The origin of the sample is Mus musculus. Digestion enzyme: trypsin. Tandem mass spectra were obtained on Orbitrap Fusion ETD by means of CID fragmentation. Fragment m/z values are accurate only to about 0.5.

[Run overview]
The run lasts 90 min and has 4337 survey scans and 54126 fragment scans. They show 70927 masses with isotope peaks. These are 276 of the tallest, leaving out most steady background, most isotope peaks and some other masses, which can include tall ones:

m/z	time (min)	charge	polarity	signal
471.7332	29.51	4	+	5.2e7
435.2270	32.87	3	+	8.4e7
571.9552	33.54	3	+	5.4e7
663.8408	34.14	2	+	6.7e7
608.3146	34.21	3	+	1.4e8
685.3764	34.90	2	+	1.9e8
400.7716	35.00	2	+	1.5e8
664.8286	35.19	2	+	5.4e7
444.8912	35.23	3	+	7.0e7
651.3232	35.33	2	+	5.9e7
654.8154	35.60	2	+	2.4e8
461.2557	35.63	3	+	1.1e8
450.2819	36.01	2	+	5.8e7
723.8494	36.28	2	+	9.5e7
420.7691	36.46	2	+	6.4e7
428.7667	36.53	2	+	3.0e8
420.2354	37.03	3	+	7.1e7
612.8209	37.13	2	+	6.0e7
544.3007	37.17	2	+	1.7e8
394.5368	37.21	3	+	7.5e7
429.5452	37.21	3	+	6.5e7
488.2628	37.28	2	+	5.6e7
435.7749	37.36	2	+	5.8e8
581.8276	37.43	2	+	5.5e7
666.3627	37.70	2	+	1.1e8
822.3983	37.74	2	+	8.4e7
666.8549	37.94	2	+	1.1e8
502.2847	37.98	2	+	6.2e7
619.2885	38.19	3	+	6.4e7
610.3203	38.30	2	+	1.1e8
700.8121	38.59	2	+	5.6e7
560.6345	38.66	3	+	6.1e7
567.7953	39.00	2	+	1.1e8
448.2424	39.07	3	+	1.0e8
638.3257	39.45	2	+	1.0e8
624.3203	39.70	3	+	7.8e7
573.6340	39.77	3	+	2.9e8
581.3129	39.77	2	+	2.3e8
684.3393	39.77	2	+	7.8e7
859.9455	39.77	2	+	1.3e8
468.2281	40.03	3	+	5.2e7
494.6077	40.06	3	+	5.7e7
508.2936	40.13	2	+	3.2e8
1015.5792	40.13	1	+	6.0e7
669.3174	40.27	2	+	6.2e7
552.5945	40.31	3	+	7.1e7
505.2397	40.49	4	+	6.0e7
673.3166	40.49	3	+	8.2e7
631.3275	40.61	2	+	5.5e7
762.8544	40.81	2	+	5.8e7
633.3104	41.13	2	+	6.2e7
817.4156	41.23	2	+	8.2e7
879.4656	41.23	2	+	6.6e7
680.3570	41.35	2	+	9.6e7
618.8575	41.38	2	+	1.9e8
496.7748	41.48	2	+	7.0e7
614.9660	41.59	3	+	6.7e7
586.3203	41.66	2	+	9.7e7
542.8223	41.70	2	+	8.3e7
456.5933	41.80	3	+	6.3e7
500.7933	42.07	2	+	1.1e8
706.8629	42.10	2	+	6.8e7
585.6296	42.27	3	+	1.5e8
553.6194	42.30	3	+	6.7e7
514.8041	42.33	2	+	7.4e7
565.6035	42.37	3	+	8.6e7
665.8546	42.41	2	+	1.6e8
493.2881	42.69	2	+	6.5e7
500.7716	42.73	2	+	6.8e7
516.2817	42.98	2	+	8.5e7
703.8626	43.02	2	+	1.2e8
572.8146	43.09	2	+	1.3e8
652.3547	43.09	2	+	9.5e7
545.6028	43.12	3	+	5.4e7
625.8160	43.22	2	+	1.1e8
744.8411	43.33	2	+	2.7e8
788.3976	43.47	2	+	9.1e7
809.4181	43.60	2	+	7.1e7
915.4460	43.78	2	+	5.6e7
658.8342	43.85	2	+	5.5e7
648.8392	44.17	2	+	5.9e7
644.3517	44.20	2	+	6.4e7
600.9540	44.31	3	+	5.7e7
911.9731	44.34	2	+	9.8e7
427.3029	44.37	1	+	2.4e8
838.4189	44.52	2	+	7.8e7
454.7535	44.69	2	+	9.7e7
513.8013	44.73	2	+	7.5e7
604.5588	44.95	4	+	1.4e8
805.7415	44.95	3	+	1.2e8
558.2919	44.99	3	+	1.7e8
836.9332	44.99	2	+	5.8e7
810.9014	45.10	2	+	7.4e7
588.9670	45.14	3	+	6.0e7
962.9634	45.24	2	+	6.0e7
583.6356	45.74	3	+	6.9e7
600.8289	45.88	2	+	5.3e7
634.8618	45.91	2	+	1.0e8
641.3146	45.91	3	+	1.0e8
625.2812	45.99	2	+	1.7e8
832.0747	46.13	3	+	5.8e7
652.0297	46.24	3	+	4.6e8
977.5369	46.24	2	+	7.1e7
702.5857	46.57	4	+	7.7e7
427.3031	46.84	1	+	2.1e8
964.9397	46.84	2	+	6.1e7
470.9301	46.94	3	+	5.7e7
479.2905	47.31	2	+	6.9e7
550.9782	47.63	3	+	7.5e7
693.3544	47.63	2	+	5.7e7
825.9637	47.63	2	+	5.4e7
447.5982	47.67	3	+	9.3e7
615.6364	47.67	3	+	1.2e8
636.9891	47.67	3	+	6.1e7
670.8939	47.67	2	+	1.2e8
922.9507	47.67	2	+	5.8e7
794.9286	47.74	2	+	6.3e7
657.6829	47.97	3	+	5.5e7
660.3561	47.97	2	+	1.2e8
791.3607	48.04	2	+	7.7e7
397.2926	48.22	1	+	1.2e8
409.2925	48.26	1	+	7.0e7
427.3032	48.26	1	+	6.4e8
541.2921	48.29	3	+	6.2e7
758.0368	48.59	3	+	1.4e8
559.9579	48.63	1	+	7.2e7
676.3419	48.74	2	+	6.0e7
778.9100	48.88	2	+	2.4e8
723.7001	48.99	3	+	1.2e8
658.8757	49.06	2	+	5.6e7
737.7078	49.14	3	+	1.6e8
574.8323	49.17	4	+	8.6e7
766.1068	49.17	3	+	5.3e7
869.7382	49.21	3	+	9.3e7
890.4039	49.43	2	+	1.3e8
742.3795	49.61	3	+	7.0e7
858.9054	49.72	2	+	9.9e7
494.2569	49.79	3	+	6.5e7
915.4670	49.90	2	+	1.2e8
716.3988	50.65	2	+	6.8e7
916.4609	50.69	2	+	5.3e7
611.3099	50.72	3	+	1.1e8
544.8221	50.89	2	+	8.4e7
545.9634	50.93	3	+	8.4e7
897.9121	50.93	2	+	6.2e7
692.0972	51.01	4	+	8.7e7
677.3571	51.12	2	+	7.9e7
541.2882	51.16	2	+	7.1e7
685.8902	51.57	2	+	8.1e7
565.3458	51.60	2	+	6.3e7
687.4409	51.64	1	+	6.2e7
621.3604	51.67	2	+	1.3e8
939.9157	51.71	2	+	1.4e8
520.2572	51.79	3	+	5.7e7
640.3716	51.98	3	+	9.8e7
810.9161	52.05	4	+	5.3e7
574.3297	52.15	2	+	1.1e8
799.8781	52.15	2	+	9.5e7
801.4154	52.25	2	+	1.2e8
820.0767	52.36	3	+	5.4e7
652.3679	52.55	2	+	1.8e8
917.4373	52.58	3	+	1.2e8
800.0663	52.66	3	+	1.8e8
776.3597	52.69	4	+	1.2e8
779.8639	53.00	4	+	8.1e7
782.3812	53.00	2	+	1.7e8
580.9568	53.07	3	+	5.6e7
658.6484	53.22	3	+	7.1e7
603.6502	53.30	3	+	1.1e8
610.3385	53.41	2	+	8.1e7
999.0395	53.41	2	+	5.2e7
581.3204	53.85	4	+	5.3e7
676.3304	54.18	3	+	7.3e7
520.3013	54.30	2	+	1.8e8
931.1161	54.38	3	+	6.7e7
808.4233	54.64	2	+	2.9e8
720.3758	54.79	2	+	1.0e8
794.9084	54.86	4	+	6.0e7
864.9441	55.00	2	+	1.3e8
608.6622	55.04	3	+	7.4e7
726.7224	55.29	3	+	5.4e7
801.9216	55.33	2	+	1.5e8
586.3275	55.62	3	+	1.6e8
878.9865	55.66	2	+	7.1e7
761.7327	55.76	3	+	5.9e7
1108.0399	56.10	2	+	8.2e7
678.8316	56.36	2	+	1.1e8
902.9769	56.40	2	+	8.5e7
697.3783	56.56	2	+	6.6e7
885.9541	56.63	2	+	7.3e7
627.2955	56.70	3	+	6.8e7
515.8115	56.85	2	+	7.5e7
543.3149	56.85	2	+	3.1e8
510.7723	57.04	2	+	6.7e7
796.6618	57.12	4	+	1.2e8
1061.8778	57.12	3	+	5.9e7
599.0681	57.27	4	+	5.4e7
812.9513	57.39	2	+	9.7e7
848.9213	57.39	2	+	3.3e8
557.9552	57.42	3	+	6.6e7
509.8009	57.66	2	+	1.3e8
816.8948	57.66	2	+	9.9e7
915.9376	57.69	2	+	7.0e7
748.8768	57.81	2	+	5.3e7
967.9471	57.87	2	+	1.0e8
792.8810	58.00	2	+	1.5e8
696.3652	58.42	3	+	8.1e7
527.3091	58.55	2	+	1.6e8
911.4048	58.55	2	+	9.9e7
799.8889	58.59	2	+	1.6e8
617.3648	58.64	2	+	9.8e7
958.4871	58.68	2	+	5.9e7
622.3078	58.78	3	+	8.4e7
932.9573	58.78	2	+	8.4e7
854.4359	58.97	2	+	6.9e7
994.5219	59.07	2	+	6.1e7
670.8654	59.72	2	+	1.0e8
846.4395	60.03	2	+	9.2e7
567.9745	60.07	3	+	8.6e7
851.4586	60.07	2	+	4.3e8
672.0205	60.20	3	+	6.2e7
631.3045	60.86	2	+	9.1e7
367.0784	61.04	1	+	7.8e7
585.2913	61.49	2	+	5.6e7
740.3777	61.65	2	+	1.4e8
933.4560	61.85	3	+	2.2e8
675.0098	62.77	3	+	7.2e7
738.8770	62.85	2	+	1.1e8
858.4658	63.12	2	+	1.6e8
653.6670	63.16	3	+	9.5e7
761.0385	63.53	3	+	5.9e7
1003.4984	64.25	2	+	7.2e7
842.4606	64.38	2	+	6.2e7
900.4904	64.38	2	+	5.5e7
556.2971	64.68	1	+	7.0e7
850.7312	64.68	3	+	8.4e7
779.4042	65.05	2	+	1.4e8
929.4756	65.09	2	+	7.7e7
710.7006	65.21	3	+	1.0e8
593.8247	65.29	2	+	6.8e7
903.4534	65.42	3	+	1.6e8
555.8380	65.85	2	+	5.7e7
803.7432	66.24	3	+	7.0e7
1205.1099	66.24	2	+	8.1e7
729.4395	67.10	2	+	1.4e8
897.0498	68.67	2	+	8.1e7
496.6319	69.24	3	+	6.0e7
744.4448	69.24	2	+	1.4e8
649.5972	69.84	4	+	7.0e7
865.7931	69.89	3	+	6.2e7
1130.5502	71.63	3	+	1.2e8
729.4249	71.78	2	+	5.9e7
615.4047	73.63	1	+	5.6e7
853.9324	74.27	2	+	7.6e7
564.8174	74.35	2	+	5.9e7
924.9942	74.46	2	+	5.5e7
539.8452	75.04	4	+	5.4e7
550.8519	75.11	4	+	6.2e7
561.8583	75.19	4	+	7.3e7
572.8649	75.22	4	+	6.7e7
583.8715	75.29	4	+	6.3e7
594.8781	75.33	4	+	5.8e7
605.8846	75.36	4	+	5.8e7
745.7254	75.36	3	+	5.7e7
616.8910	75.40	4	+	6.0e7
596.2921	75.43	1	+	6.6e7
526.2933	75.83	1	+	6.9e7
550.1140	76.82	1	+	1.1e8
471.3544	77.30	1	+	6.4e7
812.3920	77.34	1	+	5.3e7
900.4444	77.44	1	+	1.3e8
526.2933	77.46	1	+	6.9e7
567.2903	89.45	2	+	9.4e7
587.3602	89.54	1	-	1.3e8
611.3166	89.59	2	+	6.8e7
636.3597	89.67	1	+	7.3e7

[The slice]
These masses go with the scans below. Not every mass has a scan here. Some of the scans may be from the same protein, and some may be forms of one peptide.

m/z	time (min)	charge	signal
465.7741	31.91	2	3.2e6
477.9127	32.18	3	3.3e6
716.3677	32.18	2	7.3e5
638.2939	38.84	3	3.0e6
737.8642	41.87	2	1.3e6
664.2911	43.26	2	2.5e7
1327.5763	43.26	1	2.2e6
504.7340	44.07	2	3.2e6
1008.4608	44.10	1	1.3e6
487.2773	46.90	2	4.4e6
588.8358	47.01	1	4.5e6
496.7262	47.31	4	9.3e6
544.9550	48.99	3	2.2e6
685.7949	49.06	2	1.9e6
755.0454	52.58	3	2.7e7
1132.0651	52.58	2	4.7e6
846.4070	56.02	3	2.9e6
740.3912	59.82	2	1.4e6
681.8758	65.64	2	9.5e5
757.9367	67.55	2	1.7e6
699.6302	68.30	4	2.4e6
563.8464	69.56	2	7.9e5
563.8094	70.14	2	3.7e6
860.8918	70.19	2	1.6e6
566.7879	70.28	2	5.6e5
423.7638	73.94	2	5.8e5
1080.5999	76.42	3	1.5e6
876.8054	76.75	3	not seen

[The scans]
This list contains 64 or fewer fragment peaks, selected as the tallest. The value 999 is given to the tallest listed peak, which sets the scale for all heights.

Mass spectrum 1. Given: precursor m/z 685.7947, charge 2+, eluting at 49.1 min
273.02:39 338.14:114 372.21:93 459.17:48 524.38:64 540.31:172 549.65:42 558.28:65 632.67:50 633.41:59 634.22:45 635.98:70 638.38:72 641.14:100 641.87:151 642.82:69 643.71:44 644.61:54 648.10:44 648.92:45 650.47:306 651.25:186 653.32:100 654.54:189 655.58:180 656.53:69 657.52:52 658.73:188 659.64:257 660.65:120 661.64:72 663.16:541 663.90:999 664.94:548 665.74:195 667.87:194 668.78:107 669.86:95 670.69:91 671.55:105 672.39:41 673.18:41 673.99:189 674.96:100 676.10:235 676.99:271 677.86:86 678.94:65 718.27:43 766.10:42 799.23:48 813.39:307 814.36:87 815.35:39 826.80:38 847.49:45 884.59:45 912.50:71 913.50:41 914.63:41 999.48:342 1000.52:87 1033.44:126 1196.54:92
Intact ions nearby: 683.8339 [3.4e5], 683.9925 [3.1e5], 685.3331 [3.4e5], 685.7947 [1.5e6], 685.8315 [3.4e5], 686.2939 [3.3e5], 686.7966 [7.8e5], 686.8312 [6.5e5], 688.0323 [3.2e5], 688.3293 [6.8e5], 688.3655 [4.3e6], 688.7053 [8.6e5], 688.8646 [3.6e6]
Marked peaks: 338.14 -> y2 +YR | 524.38 -> y3 +W | 653.32 -> y4 +E | 813.39 -> y5 +C[Carbamidomethyl] | 912.50 -> y6 +V | 999.48 -> y7 +S | 635.98 -> y10^2 +GDV | 273.02 -> b3 +[Carbamyl]-GGD | 372.21 -> b4 +V | 459.17 -> b5 +S | 558.28 -> b6 +V | 718.27 -> b7 +C[Carbamidomethyl] | 847.49 -> b8 +E | 1033.44 -> b9 +W | 1196.54 -> b10 +Y | 540.31 -> b6-H2O | 676.99 -> p-H2O^2 | 814.36 -> y5+i | 913.50 -> y6+i | 1000.52 -> y7+i
Interpretation: [Carbamyl]-GGDVSVC[Carbamidomethyl]EWYR, probability 85% / other, probability 15%
From: Cytochrome c oxidase subunit 6B1 (Cox6b1, P56391)

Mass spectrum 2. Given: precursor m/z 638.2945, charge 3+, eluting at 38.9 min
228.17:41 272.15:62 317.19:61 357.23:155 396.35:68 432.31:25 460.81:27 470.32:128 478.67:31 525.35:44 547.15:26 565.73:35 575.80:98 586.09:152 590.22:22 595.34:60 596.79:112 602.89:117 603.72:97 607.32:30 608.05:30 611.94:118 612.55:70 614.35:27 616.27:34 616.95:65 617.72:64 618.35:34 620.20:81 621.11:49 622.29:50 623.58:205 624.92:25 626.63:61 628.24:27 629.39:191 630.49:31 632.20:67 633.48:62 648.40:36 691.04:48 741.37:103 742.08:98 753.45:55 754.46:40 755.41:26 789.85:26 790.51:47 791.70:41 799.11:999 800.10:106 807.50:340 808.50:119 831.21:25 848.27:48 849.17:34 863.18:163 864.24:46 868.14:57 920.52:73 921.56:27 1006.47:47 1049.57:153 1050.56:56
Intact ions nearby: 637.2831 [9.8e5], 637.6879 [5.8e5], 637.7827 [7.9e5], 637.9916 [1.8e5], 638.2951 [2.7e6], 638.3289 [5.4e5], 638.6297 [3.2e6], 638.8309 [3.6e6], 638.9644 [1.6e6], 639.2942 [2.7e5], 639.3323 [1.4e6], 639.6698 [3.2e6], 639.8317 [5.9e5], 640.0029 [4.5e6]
Marked peaks: 920.52 -> y7 | 1049.57 -> y8 +E | 633.48 -> y10^2 +SE | 691.04 -> y11^2 +D | 741.37 -> y12^2 +T | 799.11 -> y13^2 +D | 863.18 -> y14^2 +K | 575.80 -> y14^3 | 317.19 -> b2 +[Carbamidomethyl]-MK | 432.31 -> b3 +D | 648.40 -> b5 +TD | 618.35 -> b10^2 | 620.20 -> a5 | 921.56 -> y7+i | 1050.56 -> y8+i
Interpretation: [Carbamidomethyl]-MKDTDSEEEIREAFR, probability 80% / M[Carbamidomethyl]KDTDSEEEIREAFR, probability 10%
From: Calmodulin-1 (Calm1, P0DP26) (or a close relative)

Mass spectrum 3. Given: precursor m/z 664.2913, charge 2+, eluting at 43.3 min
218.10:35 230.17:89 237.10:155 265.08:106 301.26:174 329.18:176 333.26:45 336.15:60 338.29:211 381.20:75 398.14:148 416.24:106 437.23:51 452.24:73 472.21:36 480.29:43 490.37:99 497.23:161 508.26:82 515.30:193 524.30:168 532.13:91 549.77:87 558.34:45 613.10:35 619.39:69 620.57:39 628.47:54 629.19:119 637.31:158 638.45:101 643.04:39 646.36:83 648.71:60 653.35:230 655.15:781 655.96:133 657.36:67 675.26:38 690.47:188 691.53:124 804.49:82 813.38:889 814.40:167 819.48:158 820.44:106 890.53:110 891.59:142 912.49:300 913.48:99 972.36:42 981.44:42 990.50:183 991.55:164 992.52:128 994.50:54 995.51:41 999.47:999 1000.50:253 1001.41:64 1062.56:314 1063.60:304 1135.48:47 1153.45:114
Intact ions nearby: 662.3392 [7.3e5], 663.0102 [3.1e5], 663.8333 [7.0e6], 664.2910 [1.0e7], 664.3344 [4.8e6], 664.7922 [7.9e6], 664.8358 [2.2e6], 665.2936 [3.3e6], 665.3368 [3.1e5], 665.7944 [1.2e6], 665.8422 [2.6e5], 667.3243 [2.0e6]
Compared with scan 1, this peptide measures about 43.01 Da lighter. Recurring here: scan 1's y2, y3, y4, y5, y6 and y7. Moved by the same mass: scan 1's b3 to 230.17, b4 to 329.18, b5 to 416.24, b6 to 515.30, b7 to 675.26.
Marked peaks: 338.29 -> y2 +YR | 524.30 -> y3 +W | 653.35 -> y4 +E | 813.38 -> y5 +C[Carbamidomethyl] | 912.49 -> y6 +V | 999.47 -> y7 +S | 549.77 -> y8^2 +V | 230.17 -> b3 +GGD | 329.18 -> b4 +V | 416.24 -> b5 +S | 515.30 -> b6 +V | 675.26 -> b7 +C[Carbamidomethyl] | 804.49 -> b8 +E | 990.50 -> b9 +W | 1153.45 -> b10 +Y | 981.44 -> y7-H2O | 497.23 -> b6-H2O | 657.36 -> b7-H2O | 972.36 -> b9-H2O | 1135.48 -> b10-H2O | 301.26 -> a4 | 398.14 -> b5-H2O or y5-H2O^2 | 655.15 -> p-H2O^2 | 814.40 -> y5+i | 913.48 -> y6+i | 1000.50 -> y7+i
Interpretation: GGDVSVC[Carbamidomethyl]EWYR, probability 99%
From: Cytochrome c oxidase subunit 6B1 (Cox6b1, P56391)

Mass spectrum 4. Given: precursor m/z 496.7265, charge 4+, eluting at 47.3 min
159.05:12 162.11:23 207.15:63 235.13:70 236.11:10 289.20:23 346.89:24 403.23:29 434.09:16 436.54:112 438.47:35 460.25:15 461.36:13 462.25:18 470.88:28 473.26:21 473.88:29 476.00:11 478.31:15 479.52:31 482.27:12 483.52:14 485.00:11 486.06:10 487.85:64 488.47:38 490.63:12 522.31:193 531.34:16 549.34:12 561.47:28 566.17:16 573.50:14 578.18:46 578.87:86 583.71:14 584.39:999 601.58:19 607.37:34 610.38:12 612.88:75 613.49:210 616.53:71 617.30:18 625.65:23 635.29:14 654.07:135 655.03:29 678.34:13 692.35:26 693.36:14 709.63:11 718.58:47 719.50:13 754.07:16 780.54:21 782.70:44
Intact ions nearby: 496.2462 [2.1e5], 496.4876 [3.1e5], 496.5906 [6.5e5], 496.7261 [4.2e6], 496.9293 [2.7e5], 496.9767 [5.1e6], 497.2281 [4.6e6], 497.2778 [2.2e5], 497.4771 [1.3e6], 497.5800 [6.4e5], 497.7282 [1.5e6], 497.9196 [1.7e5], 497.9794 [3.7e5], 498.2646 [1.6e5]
Marked peaks: 578.18 -> b4 | 561.47 -> b9^2 | 613.49 -> b16^3
Interpretation: [Carbamyl]-C[Carbamidomethyl]NPYDSGKREQTADTAK, probability 35% / other, probability 65%
From: Msx2-interacting protein (Spen, Q62504), if the peptide is right

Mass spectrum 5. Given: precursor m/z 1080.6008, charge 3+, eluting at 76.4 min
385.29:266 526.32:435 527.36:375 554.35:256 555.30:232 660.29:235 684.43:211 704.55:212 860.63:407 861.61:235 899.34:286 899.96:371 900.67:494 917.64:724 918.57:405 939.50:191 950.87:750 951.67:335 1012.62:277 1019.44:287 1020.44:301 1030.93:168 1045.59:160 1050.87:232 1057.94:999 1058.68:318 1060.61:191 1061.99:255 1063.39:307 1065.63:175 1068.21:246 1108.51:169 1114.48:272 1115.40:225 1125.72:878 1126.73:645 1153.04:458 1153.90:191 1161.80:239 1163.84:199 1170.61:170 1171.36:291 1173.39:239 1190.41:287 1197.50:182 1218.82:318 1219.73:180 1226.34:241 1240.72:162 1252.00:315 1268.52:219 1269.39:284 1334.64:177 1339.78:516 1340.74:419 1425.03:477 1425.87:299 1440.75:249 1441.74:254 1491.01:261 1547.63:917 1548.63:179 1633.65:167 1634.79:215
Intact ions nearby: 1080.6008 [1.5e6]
Marked peaks: 704.55 -> y6 | 860.63 -> y8 +GV | 917.64 -> y9 +G | 899.96 -> y18^2 | 950.87 -> y19^2 +T | 1057.94 -> y21^2 +DV | 1114.48 -> y22^2 +L | 1170.61 -> y23^2 +L | 1012.62 -> b9 | 1125.72 -> b10 +L | 1240.72 -> b11 +D | 1339.78 -> b12 +V | 1440.75 -> b13 +T | 1190.41 -> b23^2 | 1268.52 -> b25^2 +GV | 1425.03 -> b28-H2O^2 | 1161.80 -> b22^2 or y23-H2O^2 | 1218.82 -> y12 or b24^2 | 861.61 -> y8+i | 918.57 -> y9+i | 1126.73 -> b10+i | 1340.74 -> b12+i | 1441.74 -> b13+i
Interpretation: SENVQDLLLLDVTPLSLGIETAGGVMTVLIK isolated at M+1, probability 75% / other, probability 25%
From: Heat shock cognate 71 kDa protein (Hspa8, P63017), if the peptide is right

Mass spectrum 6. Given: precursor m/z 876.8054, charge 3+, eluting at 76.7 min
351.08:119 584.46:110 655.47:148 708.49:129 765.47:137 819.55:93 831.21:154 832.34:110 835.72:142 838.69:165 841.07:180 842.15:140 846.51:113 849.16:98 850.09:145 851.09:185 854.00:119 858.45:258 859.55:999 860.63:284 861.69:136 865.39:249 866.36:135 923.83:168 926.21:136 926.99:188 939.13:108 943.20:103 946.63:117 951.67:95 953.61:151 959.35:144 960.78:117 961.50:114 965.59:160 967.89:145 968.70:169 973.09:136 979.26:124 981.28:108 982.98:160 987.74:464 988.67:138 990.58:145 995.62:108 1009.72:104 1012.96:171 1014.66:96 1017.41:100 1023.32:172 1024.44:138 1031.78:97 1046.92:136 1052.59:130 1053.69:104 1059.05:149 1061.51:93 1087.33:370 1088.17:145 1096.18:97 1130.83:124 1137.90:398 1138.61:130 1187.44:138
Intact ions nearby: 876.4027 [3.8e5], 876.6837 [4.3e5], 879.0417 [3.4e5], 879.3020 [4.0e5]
Marked peaks: 351.08 -> y3 +FGK | 708.49 -> y7 | 765.47 -> y8 +G | 965.59 -> y10 +SI | 838.69 -> y16^2 | 959.35 -> y18^2 +QI | 987.74 -> y19^2 +G | 1023.32 -> y20^2 +A | 1087.33 -> y22^2 +GA | 1137.90 -> y23^2 +T | 1187.44 -> y24^2 +V | 584.46 -> b6 | 655.47 -> b7 +A | 953.61 -> b10 +GQI | 1046.92 -> b21^2
Interpretation: [Carbamyl]-VLVTGAAGQIAYSLLYSIGNGSVFGK, probability 85% / other, probability 15%
From: Malate dehydrogenase, cytoplasmic (Mdh1, P14152)

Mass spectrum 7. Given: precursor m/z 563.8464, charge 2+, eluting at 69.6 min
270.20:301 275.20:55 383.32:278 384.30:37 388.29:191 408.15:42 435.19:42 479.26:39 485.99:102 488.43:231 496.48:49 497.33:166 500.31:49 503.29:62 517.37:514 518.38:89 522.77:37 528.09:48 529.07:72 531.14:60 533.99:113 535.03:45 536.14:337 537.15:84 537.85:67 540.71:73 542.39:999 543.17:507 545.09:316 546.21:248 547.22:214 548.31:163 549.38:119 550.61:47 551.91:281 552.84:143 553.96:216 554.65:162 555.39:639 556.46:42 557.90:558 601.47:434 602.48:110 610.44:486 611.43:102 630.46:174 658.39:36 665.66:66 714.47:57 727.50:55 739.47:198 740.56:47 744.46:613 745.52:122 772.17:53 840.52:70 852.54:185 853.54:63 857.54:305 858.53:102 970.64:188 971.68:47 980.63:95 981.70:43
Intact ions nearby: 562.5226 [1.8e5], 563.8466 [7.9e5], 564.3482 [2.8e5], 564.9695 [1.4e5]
Marked peaks: 275.20 -> y2 +QK | 388.29 -> y3 +L | 517.37 -> y4 +E | 630.46 -> y5 +L | 744.46 -> y6 +N | 857.54 -> y7 +L | 970.64 -> y8 +L | 485.99 -> y8^2 | 270.20 -> b2 +[Carbamyl]-LL | 383.32 -> b3 +L | 497.33 -> b4 +N | 610.44 -> b5 +L | 739.47 -> b6 +E | 852.54 -> b7 +L | 980.63 -> b8 +Q | 500.31 -> y4-NH3 | 727.50 -> y6-NH3 | 840.52 -> y7-NH3 | 479.26 -> b4-H2O | 384.30 -> b3+i | 518.38 -> y4+i | 611.43 -> b5+i | 740.56 -> b6+i | 745.52 -> y6+i | 853.54 -> b7+i | 858.53 -> y7+i | 971.68 -> y8+i | 981.70 -> b8+i
Interpretation: [Carbamyl]-LLLNLELQK, probability 90%
From: Spectrin beta chain (Sptbn2, Q68FG2)

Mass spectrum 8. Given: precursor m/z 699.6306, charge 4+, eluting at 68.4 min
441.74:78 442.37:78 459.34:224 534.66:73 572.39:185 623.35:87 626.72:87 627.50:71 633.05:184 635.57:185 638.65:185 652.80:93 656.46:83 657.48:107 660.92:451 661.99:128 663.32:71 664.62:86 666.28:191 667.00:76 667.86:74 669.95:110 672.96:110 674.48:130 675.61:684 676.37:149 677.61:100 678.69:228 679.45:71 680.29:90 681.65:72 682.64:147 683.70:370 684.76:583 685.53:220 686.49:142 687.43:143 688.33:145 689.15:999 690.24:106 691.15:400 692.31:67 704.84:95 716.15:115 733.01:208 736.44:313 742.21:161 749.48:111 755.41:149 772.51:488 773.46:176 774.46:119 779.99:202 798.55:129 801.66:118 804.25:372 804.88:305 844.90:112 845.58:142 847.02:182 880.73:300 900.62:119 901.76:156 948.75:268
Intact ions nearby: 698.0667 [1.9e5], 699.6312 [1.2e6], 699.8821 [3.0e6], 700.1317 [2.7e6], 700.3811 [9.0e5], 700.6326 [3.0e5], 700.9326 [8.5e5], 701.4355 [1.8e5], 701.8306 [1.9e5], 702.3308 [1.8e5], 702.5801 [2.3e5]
Marked peaks: 459.34 -> y4 | 572.39 -> y5 +L | 772.51 -> y7 +SL | 900.62 -> y8 +Q | 683.70 -> y12^2 | 733.01 -> y13^2 +V | 801.66 -> y14^2 +H | 534.66 -> y14^3 | 844.90 -> y15^2 +S | 901.76 -> y16^2 +L | 804.25 -> y21^3 | 716.15 -> b12^2 | 948.75 -> b16^2 | 675.61 -> b17^3 +Q | 442.37 -> y4-NH3 | 773.46 -> y7+i
Interpretation: [Carbamyl]-ITKFENAFLSHVISQHQSLLGNIR, probability 85% / other, probability 15%
From: ATP synthase F(1) complex subunit alpha, mitochondrial (Atp5f1a, Q03265)

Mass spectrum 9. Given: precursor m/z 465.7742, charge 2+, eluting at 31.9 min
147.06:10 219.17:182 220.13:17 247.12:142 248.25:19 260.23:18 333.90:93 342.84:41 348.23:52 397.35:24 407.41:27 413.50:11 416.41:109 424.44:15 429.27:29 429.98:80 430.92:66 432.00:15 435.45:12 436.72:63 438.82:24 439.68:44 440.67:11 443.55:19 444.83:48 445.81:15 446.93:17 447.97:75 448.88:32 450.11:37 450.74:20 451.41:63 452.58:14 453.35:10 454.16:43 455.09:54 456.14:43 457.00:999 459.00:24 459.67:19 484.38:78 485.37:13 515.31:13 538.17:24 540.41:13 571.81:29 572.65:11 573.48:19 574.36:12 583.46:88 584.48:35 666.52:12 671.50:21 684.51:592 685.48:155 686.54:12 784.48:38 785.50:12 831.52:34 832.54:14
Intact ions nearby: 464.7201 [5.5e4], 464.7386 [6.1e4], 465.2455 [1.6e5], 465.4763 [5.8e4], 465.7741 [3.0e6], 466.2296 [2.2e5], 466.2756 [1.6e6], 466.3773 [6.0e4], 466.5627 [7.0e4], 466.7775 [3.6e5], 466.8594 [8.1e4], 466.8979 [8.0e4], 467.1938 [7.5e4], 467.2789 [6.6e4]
Marked peaks: 397.35 -> y3 +HIK | 484.38 -> y4 +S | 583.46 -> y5 +V | 684.51 -> y6 +T | 342.84 -> y6^2 | 831.52 -> y7 +F | 416.41 -> y7^2 | 247.12 -> b2 +VF | 348.23 -> b3 +T | 671.50 -> b6 +VSH | 784.48 -> b7 +I | 333.90 -> y6-H2O^2 | 429.27 -> b4-H2O | 219.17 -> a2 | 457.00 -> p-H2O^2 | 485.37 -> y4+i | 584.48 -> y5+i | 685.48 -> y6+i | 785.50 -> b7+i | 832.54 -> y7+i
Interpretation: VFTVSHIK, probability 99%
From: Synaptic vesicle glycoprotein 2B (Sv2b, Q8BG39)

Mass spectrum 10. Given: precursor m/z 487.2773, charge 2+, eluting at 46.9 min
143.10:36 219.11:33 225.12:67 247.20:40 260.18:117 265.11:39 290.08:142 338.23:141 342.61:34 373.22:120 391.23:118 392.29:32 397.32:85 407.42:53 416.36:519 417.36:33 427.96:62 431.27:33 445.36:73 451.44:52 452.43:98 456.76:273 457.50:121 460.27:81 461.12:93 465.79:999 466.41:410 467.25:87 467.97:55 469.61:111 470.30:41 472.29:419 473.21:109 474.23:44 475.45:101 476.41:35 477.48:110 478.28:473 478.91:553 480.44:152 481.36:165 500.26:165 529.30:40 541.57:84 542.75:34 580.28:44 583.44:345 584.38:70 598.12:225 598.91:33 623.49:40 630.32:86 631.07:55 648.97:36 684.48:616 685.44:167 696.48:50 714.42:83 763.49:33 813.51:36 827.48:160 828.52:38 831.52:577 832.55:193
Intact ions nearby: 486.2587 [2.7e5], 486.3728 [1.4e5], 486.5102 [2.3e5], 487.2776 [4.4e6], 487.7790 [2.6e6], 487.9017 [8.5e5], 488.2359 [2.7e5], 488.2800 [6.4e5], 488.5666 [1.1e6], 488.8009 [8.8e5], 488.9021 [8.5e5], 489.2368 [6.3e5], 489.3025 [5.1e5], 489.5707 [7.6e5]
Compared with scan 9, this peptide measures about 43.01 Da heavier. The peaks in common include scan 9's y3, y5, y6, y7 and y7^2. Shifted by that mass: that scan's b2 to 290.08, b3 to 391.23, b6 to 714.42, b7 to 827.48.
Marked peaks: 260.18 -> y2 +IK | 397.32 -> y3 +H | 583.44 -> y5 +VS | 684.48 -> y6 +T | 831.52 -> y7 +F | 416.36 -> y7^2 | 143.10 -> b1 +[Carbamyl]-V | 290.08 -> b2 +F | 391.23 -> b3 +T | 714.42 -> b6 +VSH | 827.48 -> b7 +I | 813.51 -> y7-H2O | 373.22 -> b3-H2O | 472.29 -> b4-H2O | 696.48 -> b6-H2O | 478.28 -> p-H2O^2 | 392.29 -> b3+i | 473.21 -> b4-H2O+i | 584.38 -> y5+i | 685.44 -> y6+i | 828.52 -> b7+i | 832.55 -> y7+i
Interpretation: [Carbamyl]-VFTVSHIK, probability 80% / other, probability 20%
From: Synaptic vesicle glycoprotein 2B (Sv2b, Q8BG39), if the peptide is right

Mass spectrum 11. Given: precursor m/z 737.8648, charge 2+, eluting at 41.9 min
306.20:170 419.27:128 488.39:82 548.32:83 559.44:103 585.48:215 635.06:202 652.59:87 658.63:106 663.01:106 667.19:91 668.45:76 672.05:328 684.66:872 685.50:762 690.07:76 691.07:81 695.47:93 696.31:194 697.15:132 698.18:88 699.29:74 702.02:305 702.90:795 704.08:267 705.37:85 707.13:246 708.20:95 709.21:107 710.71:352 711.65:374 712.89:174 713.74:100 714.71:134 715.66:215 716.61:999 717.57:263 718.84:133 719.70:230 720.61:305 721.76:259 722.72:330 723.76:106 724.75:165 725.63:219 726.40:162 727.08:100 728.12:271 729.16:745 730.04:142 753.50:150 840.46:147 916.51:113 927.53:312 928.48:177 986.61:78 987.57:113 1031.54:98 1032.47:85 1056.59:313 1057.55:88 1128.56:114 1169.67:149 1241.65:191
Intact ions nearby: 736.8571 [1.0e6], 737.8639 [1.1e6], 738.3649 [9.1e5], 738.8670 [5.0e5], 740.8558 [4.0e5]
Marked peaks: 488.39 -> y4 | 559.44 -> y5 +A | 696.31 -> y6 +H | 753.50 -> y7 +G | 840.46 -> y8 +S | 927.53 -> y9 +S | 1056.59 -> y10 +E | 1169.67 -> y11 +I | 585.48 -> y11^2 | 306.20 -> b2 +[Carbamyl]-YV | 419.27 -> b3 +I | 548.32 -> b4 +E | 916.51 -> b8 | 987.57 -> b9 +A | 635.06 -> y12^2 or b5 | 729.16 -> p-H2O^2 | 928.48 -> y9+i | 1057.55 -> y10+i
Interpretation: [Carbamyl]-YVIESSGHAELAR, probability 80% / other, probability 20%
From: Synaptopodin (Synpo, Q8CC35), if the peptide is right

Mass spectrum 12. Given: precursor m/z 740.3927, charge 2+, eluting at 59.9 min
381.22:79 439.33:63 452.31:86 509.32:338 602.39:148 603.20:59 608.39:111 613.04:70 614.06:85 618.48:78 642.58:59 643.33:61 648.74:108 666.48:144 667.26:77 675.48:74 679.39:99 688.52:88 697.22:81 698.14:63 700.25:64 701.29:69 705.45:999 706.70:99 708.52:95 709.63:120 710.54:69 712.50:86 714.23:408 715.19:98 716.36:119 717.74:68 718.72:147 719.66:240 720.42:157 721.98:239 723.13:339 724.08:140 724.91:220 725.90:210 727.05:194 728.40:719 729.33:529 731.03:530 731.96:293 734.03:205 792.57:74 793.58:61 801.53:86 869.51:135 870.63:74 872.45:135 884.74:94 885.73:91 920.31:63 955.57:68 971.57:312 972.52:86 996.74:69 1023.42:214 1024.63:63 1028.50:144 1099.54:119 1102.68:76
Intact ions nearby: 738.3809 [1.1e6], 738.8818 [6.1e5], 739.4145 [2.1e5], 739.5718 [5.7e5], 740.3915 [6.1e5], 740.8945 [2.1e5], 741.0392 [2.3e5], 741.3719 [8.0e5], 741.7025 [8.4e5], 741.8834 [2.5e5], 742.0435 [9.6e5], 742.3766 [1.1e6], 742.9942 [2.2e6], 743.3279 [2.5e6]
Marked peaks: none made
Interpretation: no confident match

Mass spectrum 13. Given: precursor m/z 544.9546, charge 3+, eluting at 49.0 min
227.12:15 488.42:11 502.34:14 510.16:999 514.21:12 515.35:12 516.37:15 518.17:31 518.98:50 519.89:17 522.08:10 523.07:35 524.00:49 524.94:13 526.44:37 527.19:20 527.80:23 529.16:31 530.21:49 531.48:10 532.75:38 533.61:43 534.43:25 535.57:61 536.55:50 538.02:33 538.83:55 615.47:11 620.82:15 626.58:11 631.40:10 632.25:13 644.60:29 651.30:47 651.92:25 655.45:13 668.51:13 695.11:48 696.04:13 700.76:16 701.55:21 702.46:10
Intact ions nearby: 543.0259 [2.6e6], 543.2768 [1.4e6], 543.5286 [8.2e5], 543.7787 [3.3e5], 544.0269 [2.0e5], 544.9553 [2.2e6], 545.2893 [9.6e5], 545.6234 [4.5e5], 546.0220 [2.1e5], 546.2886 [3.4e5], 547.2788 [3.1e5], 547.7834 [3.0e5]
Marked peaks: none made
Interpretation: not identified

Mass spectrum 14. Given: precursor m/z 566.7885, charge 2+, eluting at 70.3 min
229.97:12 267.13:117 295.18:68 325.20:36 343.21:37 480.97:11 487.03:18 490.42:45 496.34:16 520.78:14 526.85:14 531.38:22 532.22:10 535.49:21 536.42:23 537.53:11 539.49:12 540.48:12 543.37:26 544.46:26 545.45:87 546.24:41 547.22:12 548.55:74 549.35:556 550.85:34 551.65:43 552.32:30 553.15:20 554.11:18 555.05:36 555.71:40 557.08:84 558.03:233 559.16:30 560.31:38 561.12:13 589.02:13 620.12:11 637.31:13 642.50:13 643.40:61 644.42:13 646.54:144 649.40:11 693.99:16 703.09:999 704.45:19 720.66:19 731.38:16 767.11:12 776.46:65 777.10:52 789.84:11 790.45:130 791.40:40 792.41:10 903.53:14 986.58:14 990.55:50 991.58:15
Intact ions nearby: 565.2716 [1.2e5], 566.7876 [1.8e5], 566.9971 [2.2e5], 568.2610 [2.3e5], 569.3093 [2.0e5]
Marked peaks: 643.40 -> y5 | 790.45 -> y6 +F | 990.55 -> y8 +SI | 343.21 -> b3 +[Carbamyl]-VSI | 490.42 -> b4 +F | 325.20 -> b3-H2O | 558.03 -> p-H2O^2 | 644.42 -> y5+i | 791.40 -> y6+i | 991.58 -> y8+i
Interpretation: [Carbamyl]-VSIFFDYAK, probability 40% / other, probability 60%
From: V-type proton ATPase subunit H (Atp6v1h, Q8BVE3), if the peptide is right

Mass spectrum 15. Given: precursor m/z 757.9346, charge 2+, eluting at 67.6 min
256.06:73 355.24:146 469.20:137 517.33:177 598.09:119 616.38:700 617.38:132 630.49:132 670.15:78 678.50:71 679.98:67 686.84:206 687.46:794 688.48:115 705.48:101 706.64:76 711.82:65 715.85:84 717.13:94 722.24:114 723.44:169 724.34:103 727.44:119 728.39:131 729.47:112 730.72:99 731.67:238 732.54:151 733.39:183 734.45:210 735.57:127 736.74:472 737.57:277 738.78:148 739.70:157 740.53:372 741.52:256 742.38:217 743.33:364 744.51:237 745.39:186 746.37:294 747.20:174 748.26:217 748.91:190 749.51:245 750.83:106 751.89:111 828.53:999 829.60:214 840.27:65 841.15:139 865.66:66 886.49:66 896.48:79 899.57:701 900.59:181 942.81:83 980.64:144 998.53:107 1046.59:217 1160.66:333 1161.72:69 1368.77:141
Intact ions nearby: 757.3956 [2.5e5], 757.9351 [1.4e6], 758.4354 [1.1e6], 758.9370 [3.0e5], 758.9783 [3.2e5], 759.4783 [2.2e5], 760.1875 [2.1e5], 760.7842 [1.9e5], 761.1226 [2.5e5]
Marked peaks: 517.33 -> y4 | 630.49 -> y5 +I | 828.53 -> y7 +PT | 899.57 -> y8 +A | 1046.59 -> y9 +F | 1160.66 -> y10 +N | 686.84 -> y12^2 +IV | 256.06 -> b2 +[Carbamyl]-VI | 355.24 -> b3 +V | 469.20 -> b4 +N | 616.38 -> b5 +F | 687.46 -> b6 +A | 998.53 -> b9 +PTI | 1368.77 -> b12 +QEI | 980.64 -> b9-H2O | 748.91 -> p-H2O^2 | 617.38 -> b5+i | 688.48 -> b6+i | 829.60 -> y7+i | 900.59 -> y8+i | 1161.72 -> y10+i
Interpretation: [Carbamyl]-VIVNFAPTIQEIK, probability 90%
From: Neuronal growth regulator 1 (Negr1, Q80Z24)

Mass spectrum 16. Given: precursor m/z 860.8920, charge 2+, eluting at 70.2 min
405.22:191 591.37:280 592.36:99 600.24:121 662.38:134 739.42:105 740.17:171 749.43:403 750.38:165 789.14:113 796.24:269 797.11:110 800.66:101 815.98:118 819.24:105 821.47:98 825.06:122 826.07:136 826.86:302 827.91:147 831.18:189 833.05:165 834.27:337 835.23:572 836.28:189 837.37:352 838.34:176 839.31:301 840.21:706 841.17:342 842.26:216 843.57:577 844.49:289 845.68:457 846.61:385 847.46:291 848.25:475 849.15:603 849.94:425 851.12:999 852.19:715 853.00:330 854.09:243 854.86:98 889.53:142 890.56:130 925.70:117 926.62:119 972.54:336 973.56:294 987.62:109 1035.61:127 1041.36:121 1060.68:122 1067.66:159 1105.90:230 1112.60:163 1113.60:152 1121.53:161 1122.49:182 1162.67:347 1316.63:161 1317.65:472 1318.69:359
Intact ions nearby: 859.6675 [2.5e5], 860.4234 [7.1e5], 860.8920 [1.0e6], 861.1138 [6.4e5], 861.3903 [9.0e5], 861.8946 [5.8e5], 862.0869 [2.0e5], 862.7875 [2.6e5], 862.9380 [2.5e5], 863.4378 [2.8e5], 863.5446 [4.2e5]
Marked peaks: 405.22 -> y3 +DDR | 591.37 -> y4 +W | 662.38 -> y5 +A | 749.43 -> y6 +S | 1121.53 -> y9 +SWV | 1317.65 -> y11 +PV | 739.42 -> y12^2 +C[Carbamidomethyl] | 600.24 -> b5 | 972.54 -> b8 +SWV | 1316.63 -> b11 +SAW | 1112.60 -> b10-H2O | 592.36 -> y4+i | 750.38 -> y6+i | 1318.69 -> y11+i
Interpretation: [Carbamyl]-SLC[Carbamidomethyl]PVSWVSAWDDR, probability 80% / other, probability 20%
From: Cytochrome c oxidase subunit 6B1 (Cox6b1, P56391), if the peptide is right

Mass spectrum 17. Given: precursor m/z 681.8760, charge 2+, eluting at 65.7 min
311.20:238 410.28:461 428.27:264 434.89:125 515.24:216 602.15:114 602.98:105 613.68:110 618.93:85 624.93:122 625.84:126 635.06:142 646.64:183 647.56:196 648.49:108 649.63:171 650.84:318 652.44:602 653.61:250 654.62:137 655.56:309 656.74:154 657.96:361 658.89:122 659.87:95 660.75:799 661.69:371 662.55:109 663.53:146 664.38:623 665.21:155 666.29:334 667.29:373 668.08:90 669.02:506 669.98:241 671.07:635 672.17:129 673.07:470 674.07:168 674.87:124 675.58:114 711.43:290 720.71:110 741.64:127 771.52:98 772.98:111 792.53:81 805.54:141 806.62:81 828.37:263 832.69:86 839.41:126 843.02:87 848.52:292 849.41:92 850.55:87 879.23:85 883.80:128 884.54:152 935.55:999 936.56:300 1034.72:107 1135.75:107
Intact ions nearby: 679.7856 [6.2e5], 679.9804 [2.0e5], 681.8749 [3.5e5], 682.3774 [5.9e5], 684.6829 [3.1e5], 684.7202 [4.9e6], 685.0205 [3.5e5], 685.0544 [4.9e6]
Marked peaks: 652.44 -> y5 | 848.52 -> y7 +PV | 935.55 -> y8 +S | 1034.72 -> y9 +V | 1135.75 -> y10 +T | 624.93 -> y11^2 +I | 428.27 -> b4 | 515.24 -> b5 +S | 711.43 -> b7 +PV | 311.20 -> b3-H2O | 410.28 -> b4-H2O | 673.07 -> p-H2O^2 | 653.61 -> y5+i | 849.41 -> y7+i | 936.56 -> y8+i
Interpretation: [Carbamyl]-AITVSPVPFFNK, probability 80% / other, probability 20%
From: Auxilin (Dnajc6, Q80TZ3), if the peptide is right

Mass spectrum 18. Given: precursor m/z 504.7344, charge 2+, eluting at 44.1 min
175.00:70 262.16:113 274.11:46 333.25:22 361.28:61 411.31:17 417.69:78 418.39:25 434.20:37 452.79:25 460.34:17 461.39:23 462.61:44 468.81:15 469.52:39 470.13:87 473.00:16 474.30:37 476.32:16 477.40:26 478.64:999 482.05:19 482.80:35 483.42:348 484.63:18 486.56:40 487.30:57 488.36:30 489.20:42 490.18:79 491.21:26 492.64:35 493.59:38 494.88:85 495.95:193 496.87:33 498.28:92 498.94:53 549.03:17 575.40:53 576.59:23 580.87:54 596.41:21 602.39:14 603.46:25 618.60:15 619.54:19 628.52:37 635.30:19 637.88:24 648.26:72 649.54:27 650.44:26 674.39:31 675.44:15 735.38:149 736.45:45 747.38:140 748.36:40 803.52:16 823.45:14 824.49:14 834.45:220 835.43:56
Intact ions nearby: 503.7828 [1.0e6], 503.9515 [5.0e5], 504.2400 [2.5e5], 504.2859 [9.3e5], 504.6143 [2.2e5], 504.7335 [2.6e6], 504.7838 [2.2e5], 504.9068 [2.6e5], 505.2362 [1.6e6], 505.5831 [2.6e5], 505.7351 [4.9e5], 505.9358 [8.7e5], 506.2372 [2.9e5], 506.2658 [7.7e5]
Marked peaks: 262.16 -> y2 +SR | 361.28 -> y3 +V | 575.40 -> y5 +DV | 735.38 -> y6 +C[Carbamidomethyl] | 834.45 -> y7 +V | 274.11 -> b2 +[Carbamyl]-MV | 434.20 -> b3 +C[Carbamidomethyl] | 648.26 -> b5 +DV | 747.38 -> b6 +V | 495.95 -> p-H2O^2 | 576.59 -> y5+i | 736.45 -> y6+i | 748.36 -> b6+i | 835.43 -> y7+i
Interpretation: [Carbamyl]-MVC[Carbamidomethyl]DVVSR, probability 90%
From: Guanine nucleotide-binding protein G(o) subunit alpha (Gnao1, P18872)

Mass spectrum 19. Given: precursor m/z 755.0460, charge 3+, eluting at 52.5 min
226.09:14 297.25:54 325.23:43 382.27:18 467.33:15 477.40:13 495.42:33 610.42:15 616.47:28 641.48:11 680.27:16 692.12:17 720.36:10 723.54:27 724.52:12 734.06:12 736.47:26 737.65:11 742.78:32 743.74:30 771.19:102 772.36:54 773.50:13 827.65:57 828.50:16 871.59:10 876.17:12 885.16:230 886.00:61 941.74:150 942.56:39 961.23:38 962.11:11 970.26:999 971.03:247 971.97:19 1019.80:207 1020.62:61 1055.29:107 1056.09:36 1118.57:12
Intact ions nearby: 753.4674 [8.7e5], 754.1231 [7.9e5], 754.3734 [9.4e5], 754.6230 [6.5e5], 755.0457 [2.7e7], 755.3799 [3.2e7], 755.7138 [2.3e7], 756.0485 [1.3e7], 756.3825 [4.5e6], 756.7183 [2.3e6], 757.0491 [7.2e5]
Marked peaks: 616.47 -> y5 | 742.78 -> y13^2 | 771.19 -> y14^2 +G | 827.65 -> y15^2 +L | 885.16 -> y16^2 +D | 941.74 -> y17^2 +I | 970.26 -> y18^2 +G | 1019.80 -> y19^2 +V | 1055.29 -> y20^2 +A | 736.47 -> y21^3 +P | 325.23 -> b4 | 495.42 -> b6 +GI | 723.54 -> b8 +DL | 961.23 -> y18-H2O^2 | 297.25 -> a4 | 724.52 -> b8+i
Interpretation: GPAVGIDLGTTYSC[Carbamidomethyl]VGVFQHGK, probability 99%
From: Heat shock cognate 71 kDa protein (Hspa8, P63017)

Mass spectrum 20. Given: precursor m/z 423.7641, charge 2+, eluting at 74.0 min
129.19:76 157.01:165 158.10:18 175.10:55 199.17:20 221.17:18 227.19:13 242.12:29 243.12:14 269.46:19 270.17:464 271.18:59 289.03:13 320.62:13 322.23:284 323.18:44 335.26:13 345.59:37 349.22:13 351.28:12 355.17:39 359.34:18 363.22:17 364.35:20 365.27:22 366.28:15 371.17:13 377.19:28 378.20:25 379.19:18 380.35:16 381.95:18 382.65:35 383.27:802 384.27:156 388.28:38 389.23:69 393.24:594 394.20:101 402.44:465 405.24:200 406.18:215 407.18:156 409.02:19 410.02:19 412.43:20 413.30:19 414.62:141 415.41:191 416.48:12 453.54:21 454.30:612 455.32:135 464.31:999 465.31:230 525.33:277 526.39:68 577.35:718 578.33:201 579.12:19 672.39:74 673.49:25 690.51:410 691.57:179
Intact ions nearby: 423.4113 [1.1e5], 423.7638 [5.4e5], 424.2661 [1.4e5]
Marked peaks: 175.10 -> y1 +R | 322.23 -> y2 +F | 393.24 -> y3 +A | 464.31 -> y4 +A | 577.35 -> y5 +L | 690.51 -> y6 +I | 157.01 -> b1 +[Carbamyl]-I | 270.17 -> b2 +I | 383.27 -> b3 +L | 454.30 -> b4 +A | 525.33 -> b5 +A | 672.39 -> b6 +F | 365.27 -> b3-H2O | 129.19 -> a1 | 242.12 -> a2 | 414.62 -> p-H2O^2 | 384.27 -> b3+i | 394.20 -> y3+i | 455.32 -> b4+i | 465.31 -> y4+i | 526.39 -> b5+i | 578.33 -> y5+i | 691.57 -> y6+i
Interpretation: [Carbamyl]-IILAAFR, probability 90%
From: V-type proton ATPase subunit H (Atp6v1h, Q8BVE3)

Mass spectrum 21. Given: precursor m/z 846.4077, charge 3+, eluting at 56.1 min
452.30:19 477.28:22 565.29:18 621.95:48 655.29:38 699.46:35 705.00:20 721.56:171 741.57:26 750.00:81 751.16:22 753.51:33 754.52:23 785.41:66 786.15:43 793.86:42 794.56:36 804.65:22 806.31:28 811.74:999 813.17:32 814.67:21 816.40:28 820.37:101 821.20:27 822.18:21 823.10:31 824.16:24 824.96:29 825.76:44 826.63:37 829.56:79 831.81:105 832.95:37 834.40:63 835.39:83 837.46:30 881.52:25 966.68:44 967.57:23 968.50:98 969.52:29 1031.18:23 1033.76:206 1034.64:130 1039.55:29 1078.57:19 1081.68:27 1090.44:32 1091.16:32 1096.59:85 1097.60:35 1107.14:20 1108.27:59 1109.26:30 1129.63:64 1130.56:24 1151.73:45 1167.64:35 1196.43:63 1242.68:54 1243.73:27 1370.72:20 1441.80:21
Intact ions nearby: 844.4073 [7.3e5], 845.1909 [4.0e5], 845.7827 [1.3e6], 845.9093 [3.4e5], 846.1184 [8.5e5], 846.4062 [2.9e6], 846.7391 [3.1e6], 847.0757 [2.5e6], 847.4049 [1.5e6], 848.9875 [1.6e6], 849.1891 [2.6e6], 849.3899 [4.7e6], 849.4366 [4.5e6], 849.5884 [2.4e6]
Marked peaks: 477.28 -> y5 | 753.51 -> y7 +FE | 881.52 -> y8 +Q | 968.50 -> y9 +S | 1039.55 -> y10 +A | 1096.59 -> y11 +G | 1167.64 -> y12 +A | 705.00 -> y14^2 +LQ | 1129.63 -> b10 | 1242.68 -> b11 +L | 1370.72 -> b12 +Q | 1441.80 -> b13 +A | 721.56 -> b13^2 | 750.00 -> b14^2 +G | 785.41 -> b15^2 +A | 966.68 -> b18^2 +SQF | 1031.18 -> b19^2 +E | 1081.68 -> b20^2 +T | 820.37 -> b16-H2O^2 or b16-NH3^2 | 969.52 -> y9+i | 1097.60 -> y11+i | 1130.56 -> b10+i | 1243.73 -> b11+i
Interpretation: [Carbamyl]-LSELDDRADALQAGASQFETSAAK, probability 60% / other, probability 40%
From: Vesicle-associated membrane protein 2 (Vamp2, P63044) (or a close relative), if the peptide is right

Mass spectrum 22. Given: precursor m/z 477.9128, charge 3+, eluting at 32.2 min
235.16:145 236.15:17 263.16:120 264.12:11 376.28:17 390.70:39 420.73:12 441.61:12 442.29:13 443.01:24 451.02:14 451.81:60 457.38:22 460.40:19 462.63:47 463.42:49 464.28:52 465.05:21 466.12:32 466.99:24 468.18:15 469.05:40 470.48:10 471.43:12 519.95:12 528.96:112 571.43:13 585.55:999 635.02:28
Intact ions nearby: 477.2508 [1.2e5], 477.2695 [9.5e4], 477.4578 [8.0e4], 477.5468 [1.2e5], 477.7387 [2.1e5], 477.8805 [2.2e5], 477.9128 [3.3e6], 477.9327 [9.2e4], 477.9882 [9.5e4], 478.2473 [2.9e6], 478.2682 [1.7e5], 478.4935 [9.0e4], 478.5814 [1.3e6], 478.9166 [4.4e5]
Marked peaks: 528.96 -> y10^2 | 585.55 -> y11^2 +I | 390.70 -> y11^3 | 635.02 -> y12^2 +V | 263.16 -> b2 +YV | 235.16 -> a2
Interpretation: YVIESSGHAELAR, probability 90%
From: Synaptopodin (Synpo, Q8CC35)

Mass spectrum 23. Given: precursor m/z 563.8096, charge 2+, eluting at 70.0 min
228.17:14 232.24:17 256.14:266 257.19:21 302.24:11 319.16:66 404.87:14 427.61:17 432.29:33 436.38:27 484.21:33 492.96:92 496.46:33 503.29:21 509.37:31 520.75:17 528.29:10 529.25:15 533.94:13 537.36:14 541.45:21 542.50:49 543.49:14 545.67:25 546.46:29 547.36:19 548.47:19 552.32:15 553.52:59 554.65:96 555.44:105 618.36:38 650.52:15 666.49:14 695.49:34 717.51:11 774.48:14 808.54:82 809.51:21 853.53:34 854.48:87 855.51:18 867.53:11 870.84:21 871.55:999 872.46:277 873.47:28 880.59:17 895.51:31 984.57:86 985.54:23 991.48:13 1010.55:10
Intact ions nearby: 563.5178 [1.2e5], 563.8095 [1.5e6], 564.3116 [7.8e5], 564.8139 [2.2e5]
Marked peaks: 319.16 -> y3 +SNV | 432.29 -> y4 +L | 503.29 -> y5 +A | 618.36 -> y6 +D | 871.55 -> y9 +PGV | 984.57 -> y10 +L | 256.14 -> b2 +[Carbamyl]-VL | 509.37 -> b5 +PGV | 695.49 -> b7 +DA | 808.54 -> b8 +L | 895.51 -> b9 +S | 853.53 -> y9-H2O | 854.48 -> y9-NH3 | 554.65 -> p-H2O^2 | 809.51 -> b8+i | 855.51 -> y9-NH3+i | 872.46 -> y9+i | 985.54 -> y10+i
Interpretation: [Carbamyl]-VLPGVDALSNV, probability 85% / other, probability 15%
From: Phosphoglycerate kinase 1 (Pgk1, P09411)

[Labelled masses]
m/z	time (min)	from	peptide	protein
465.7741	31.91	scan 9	VFTVSHIK	Sv2b
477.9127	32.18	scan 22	YVIESSGHAELAR	Synpo
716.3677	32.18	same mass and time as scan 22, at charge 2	YVIESSGHAELAR	Synpo
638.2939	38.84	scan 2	[Carbamidomethyl]-MKDTDSEEEIREAFR (site uncertain)	Calm1 (or a close relative)
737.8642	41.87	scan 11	[Carbamyl]-YVIESSGHAELAR (uncertain)	Synpo, if the peptide is right
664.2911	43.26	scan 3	GGDVSVC[Carbamidomethyl]EWYR	Cox6b1
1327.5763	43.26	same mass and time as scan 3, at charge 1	GGDVSVC[Carbamidomethyl]EWYR	Cox6b1
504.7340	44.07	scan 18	[Carbamyl]-MVC[Carbamidomethyl]DVVSR	Gnao1
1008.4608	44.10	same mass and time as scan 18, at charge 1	[Carbamyl]-MVC[Carbamidomethyl]DVVSR	Gnao1
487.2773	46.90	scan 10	[Carbamyl]-VFTVSHIK (uncertain)	Sv2b, if the peptide is right
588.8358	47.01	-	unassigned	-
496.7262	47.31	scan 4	[Carbamyl]-C[Carbamidomethyl]NPYDSGKREQTADTAK (only a guess)	Spen, if the peptide is right
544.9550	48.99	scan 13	unassigned	-
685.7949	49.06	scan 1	[Carbamyl]-GGDVSVC[Carbamidomethyl]EWYR	Cox6b1
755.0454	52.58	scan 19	GPAVGIDLGTTYSC[Carbamidomethyl]VGVFQHGK	Hspa8
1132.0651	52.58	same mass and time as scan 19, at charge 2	GPAVGIDLGTTYSC[Carbamidomethyl]VGVFQHGK	Hspa8
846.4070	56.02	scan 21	[Carbamyl]-LSELDDRADALQAGASQFETSAAK (uncertain)	Vamp2 (or a close relative), if the peptide is right
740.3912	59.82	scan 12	unassigned	-
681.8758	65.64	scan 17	[Carbamyl]-AITVSPVPFFNK (uncertain)	Dnajc6, if the peptide is right
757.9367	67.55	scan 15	[Carbamyl]-VIVNFAPTIQEIK	Negr1
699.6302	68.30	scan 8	[Carbamyl]-ITKFENAFLSHVISQHQSLLGNIR	Atp5f1a
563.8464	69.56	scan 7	[Carbamyl]-LLLNLELQK	Sptbn2
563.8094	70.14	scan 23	[Carbamyl]-VLPGVDALSNV	Pgk1
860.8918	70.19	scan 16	[Carbamyl]-SLC[Carbamidomethyl]PVSWVSAWDDR (uncertain)	Cox6b1, if the peptide is right
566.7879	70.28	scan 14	[Carbamyl]-VSIFFDYAK (only a guess)	Atp6v1h, if the peptide is right
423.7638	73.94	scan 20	[Carbamyl]-IILAAFR	Atp6v1h
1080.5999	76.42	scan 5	SENVQDLLLLDVTPLSLGIETAGGVMTVLIK isolated at M+1 (uncertain)	Hspa8, if the peptide is right
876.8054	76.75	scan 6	[Carbamyl]-VLVTGAAGQIAYSLLYSIGNGSVFGK	Mdh1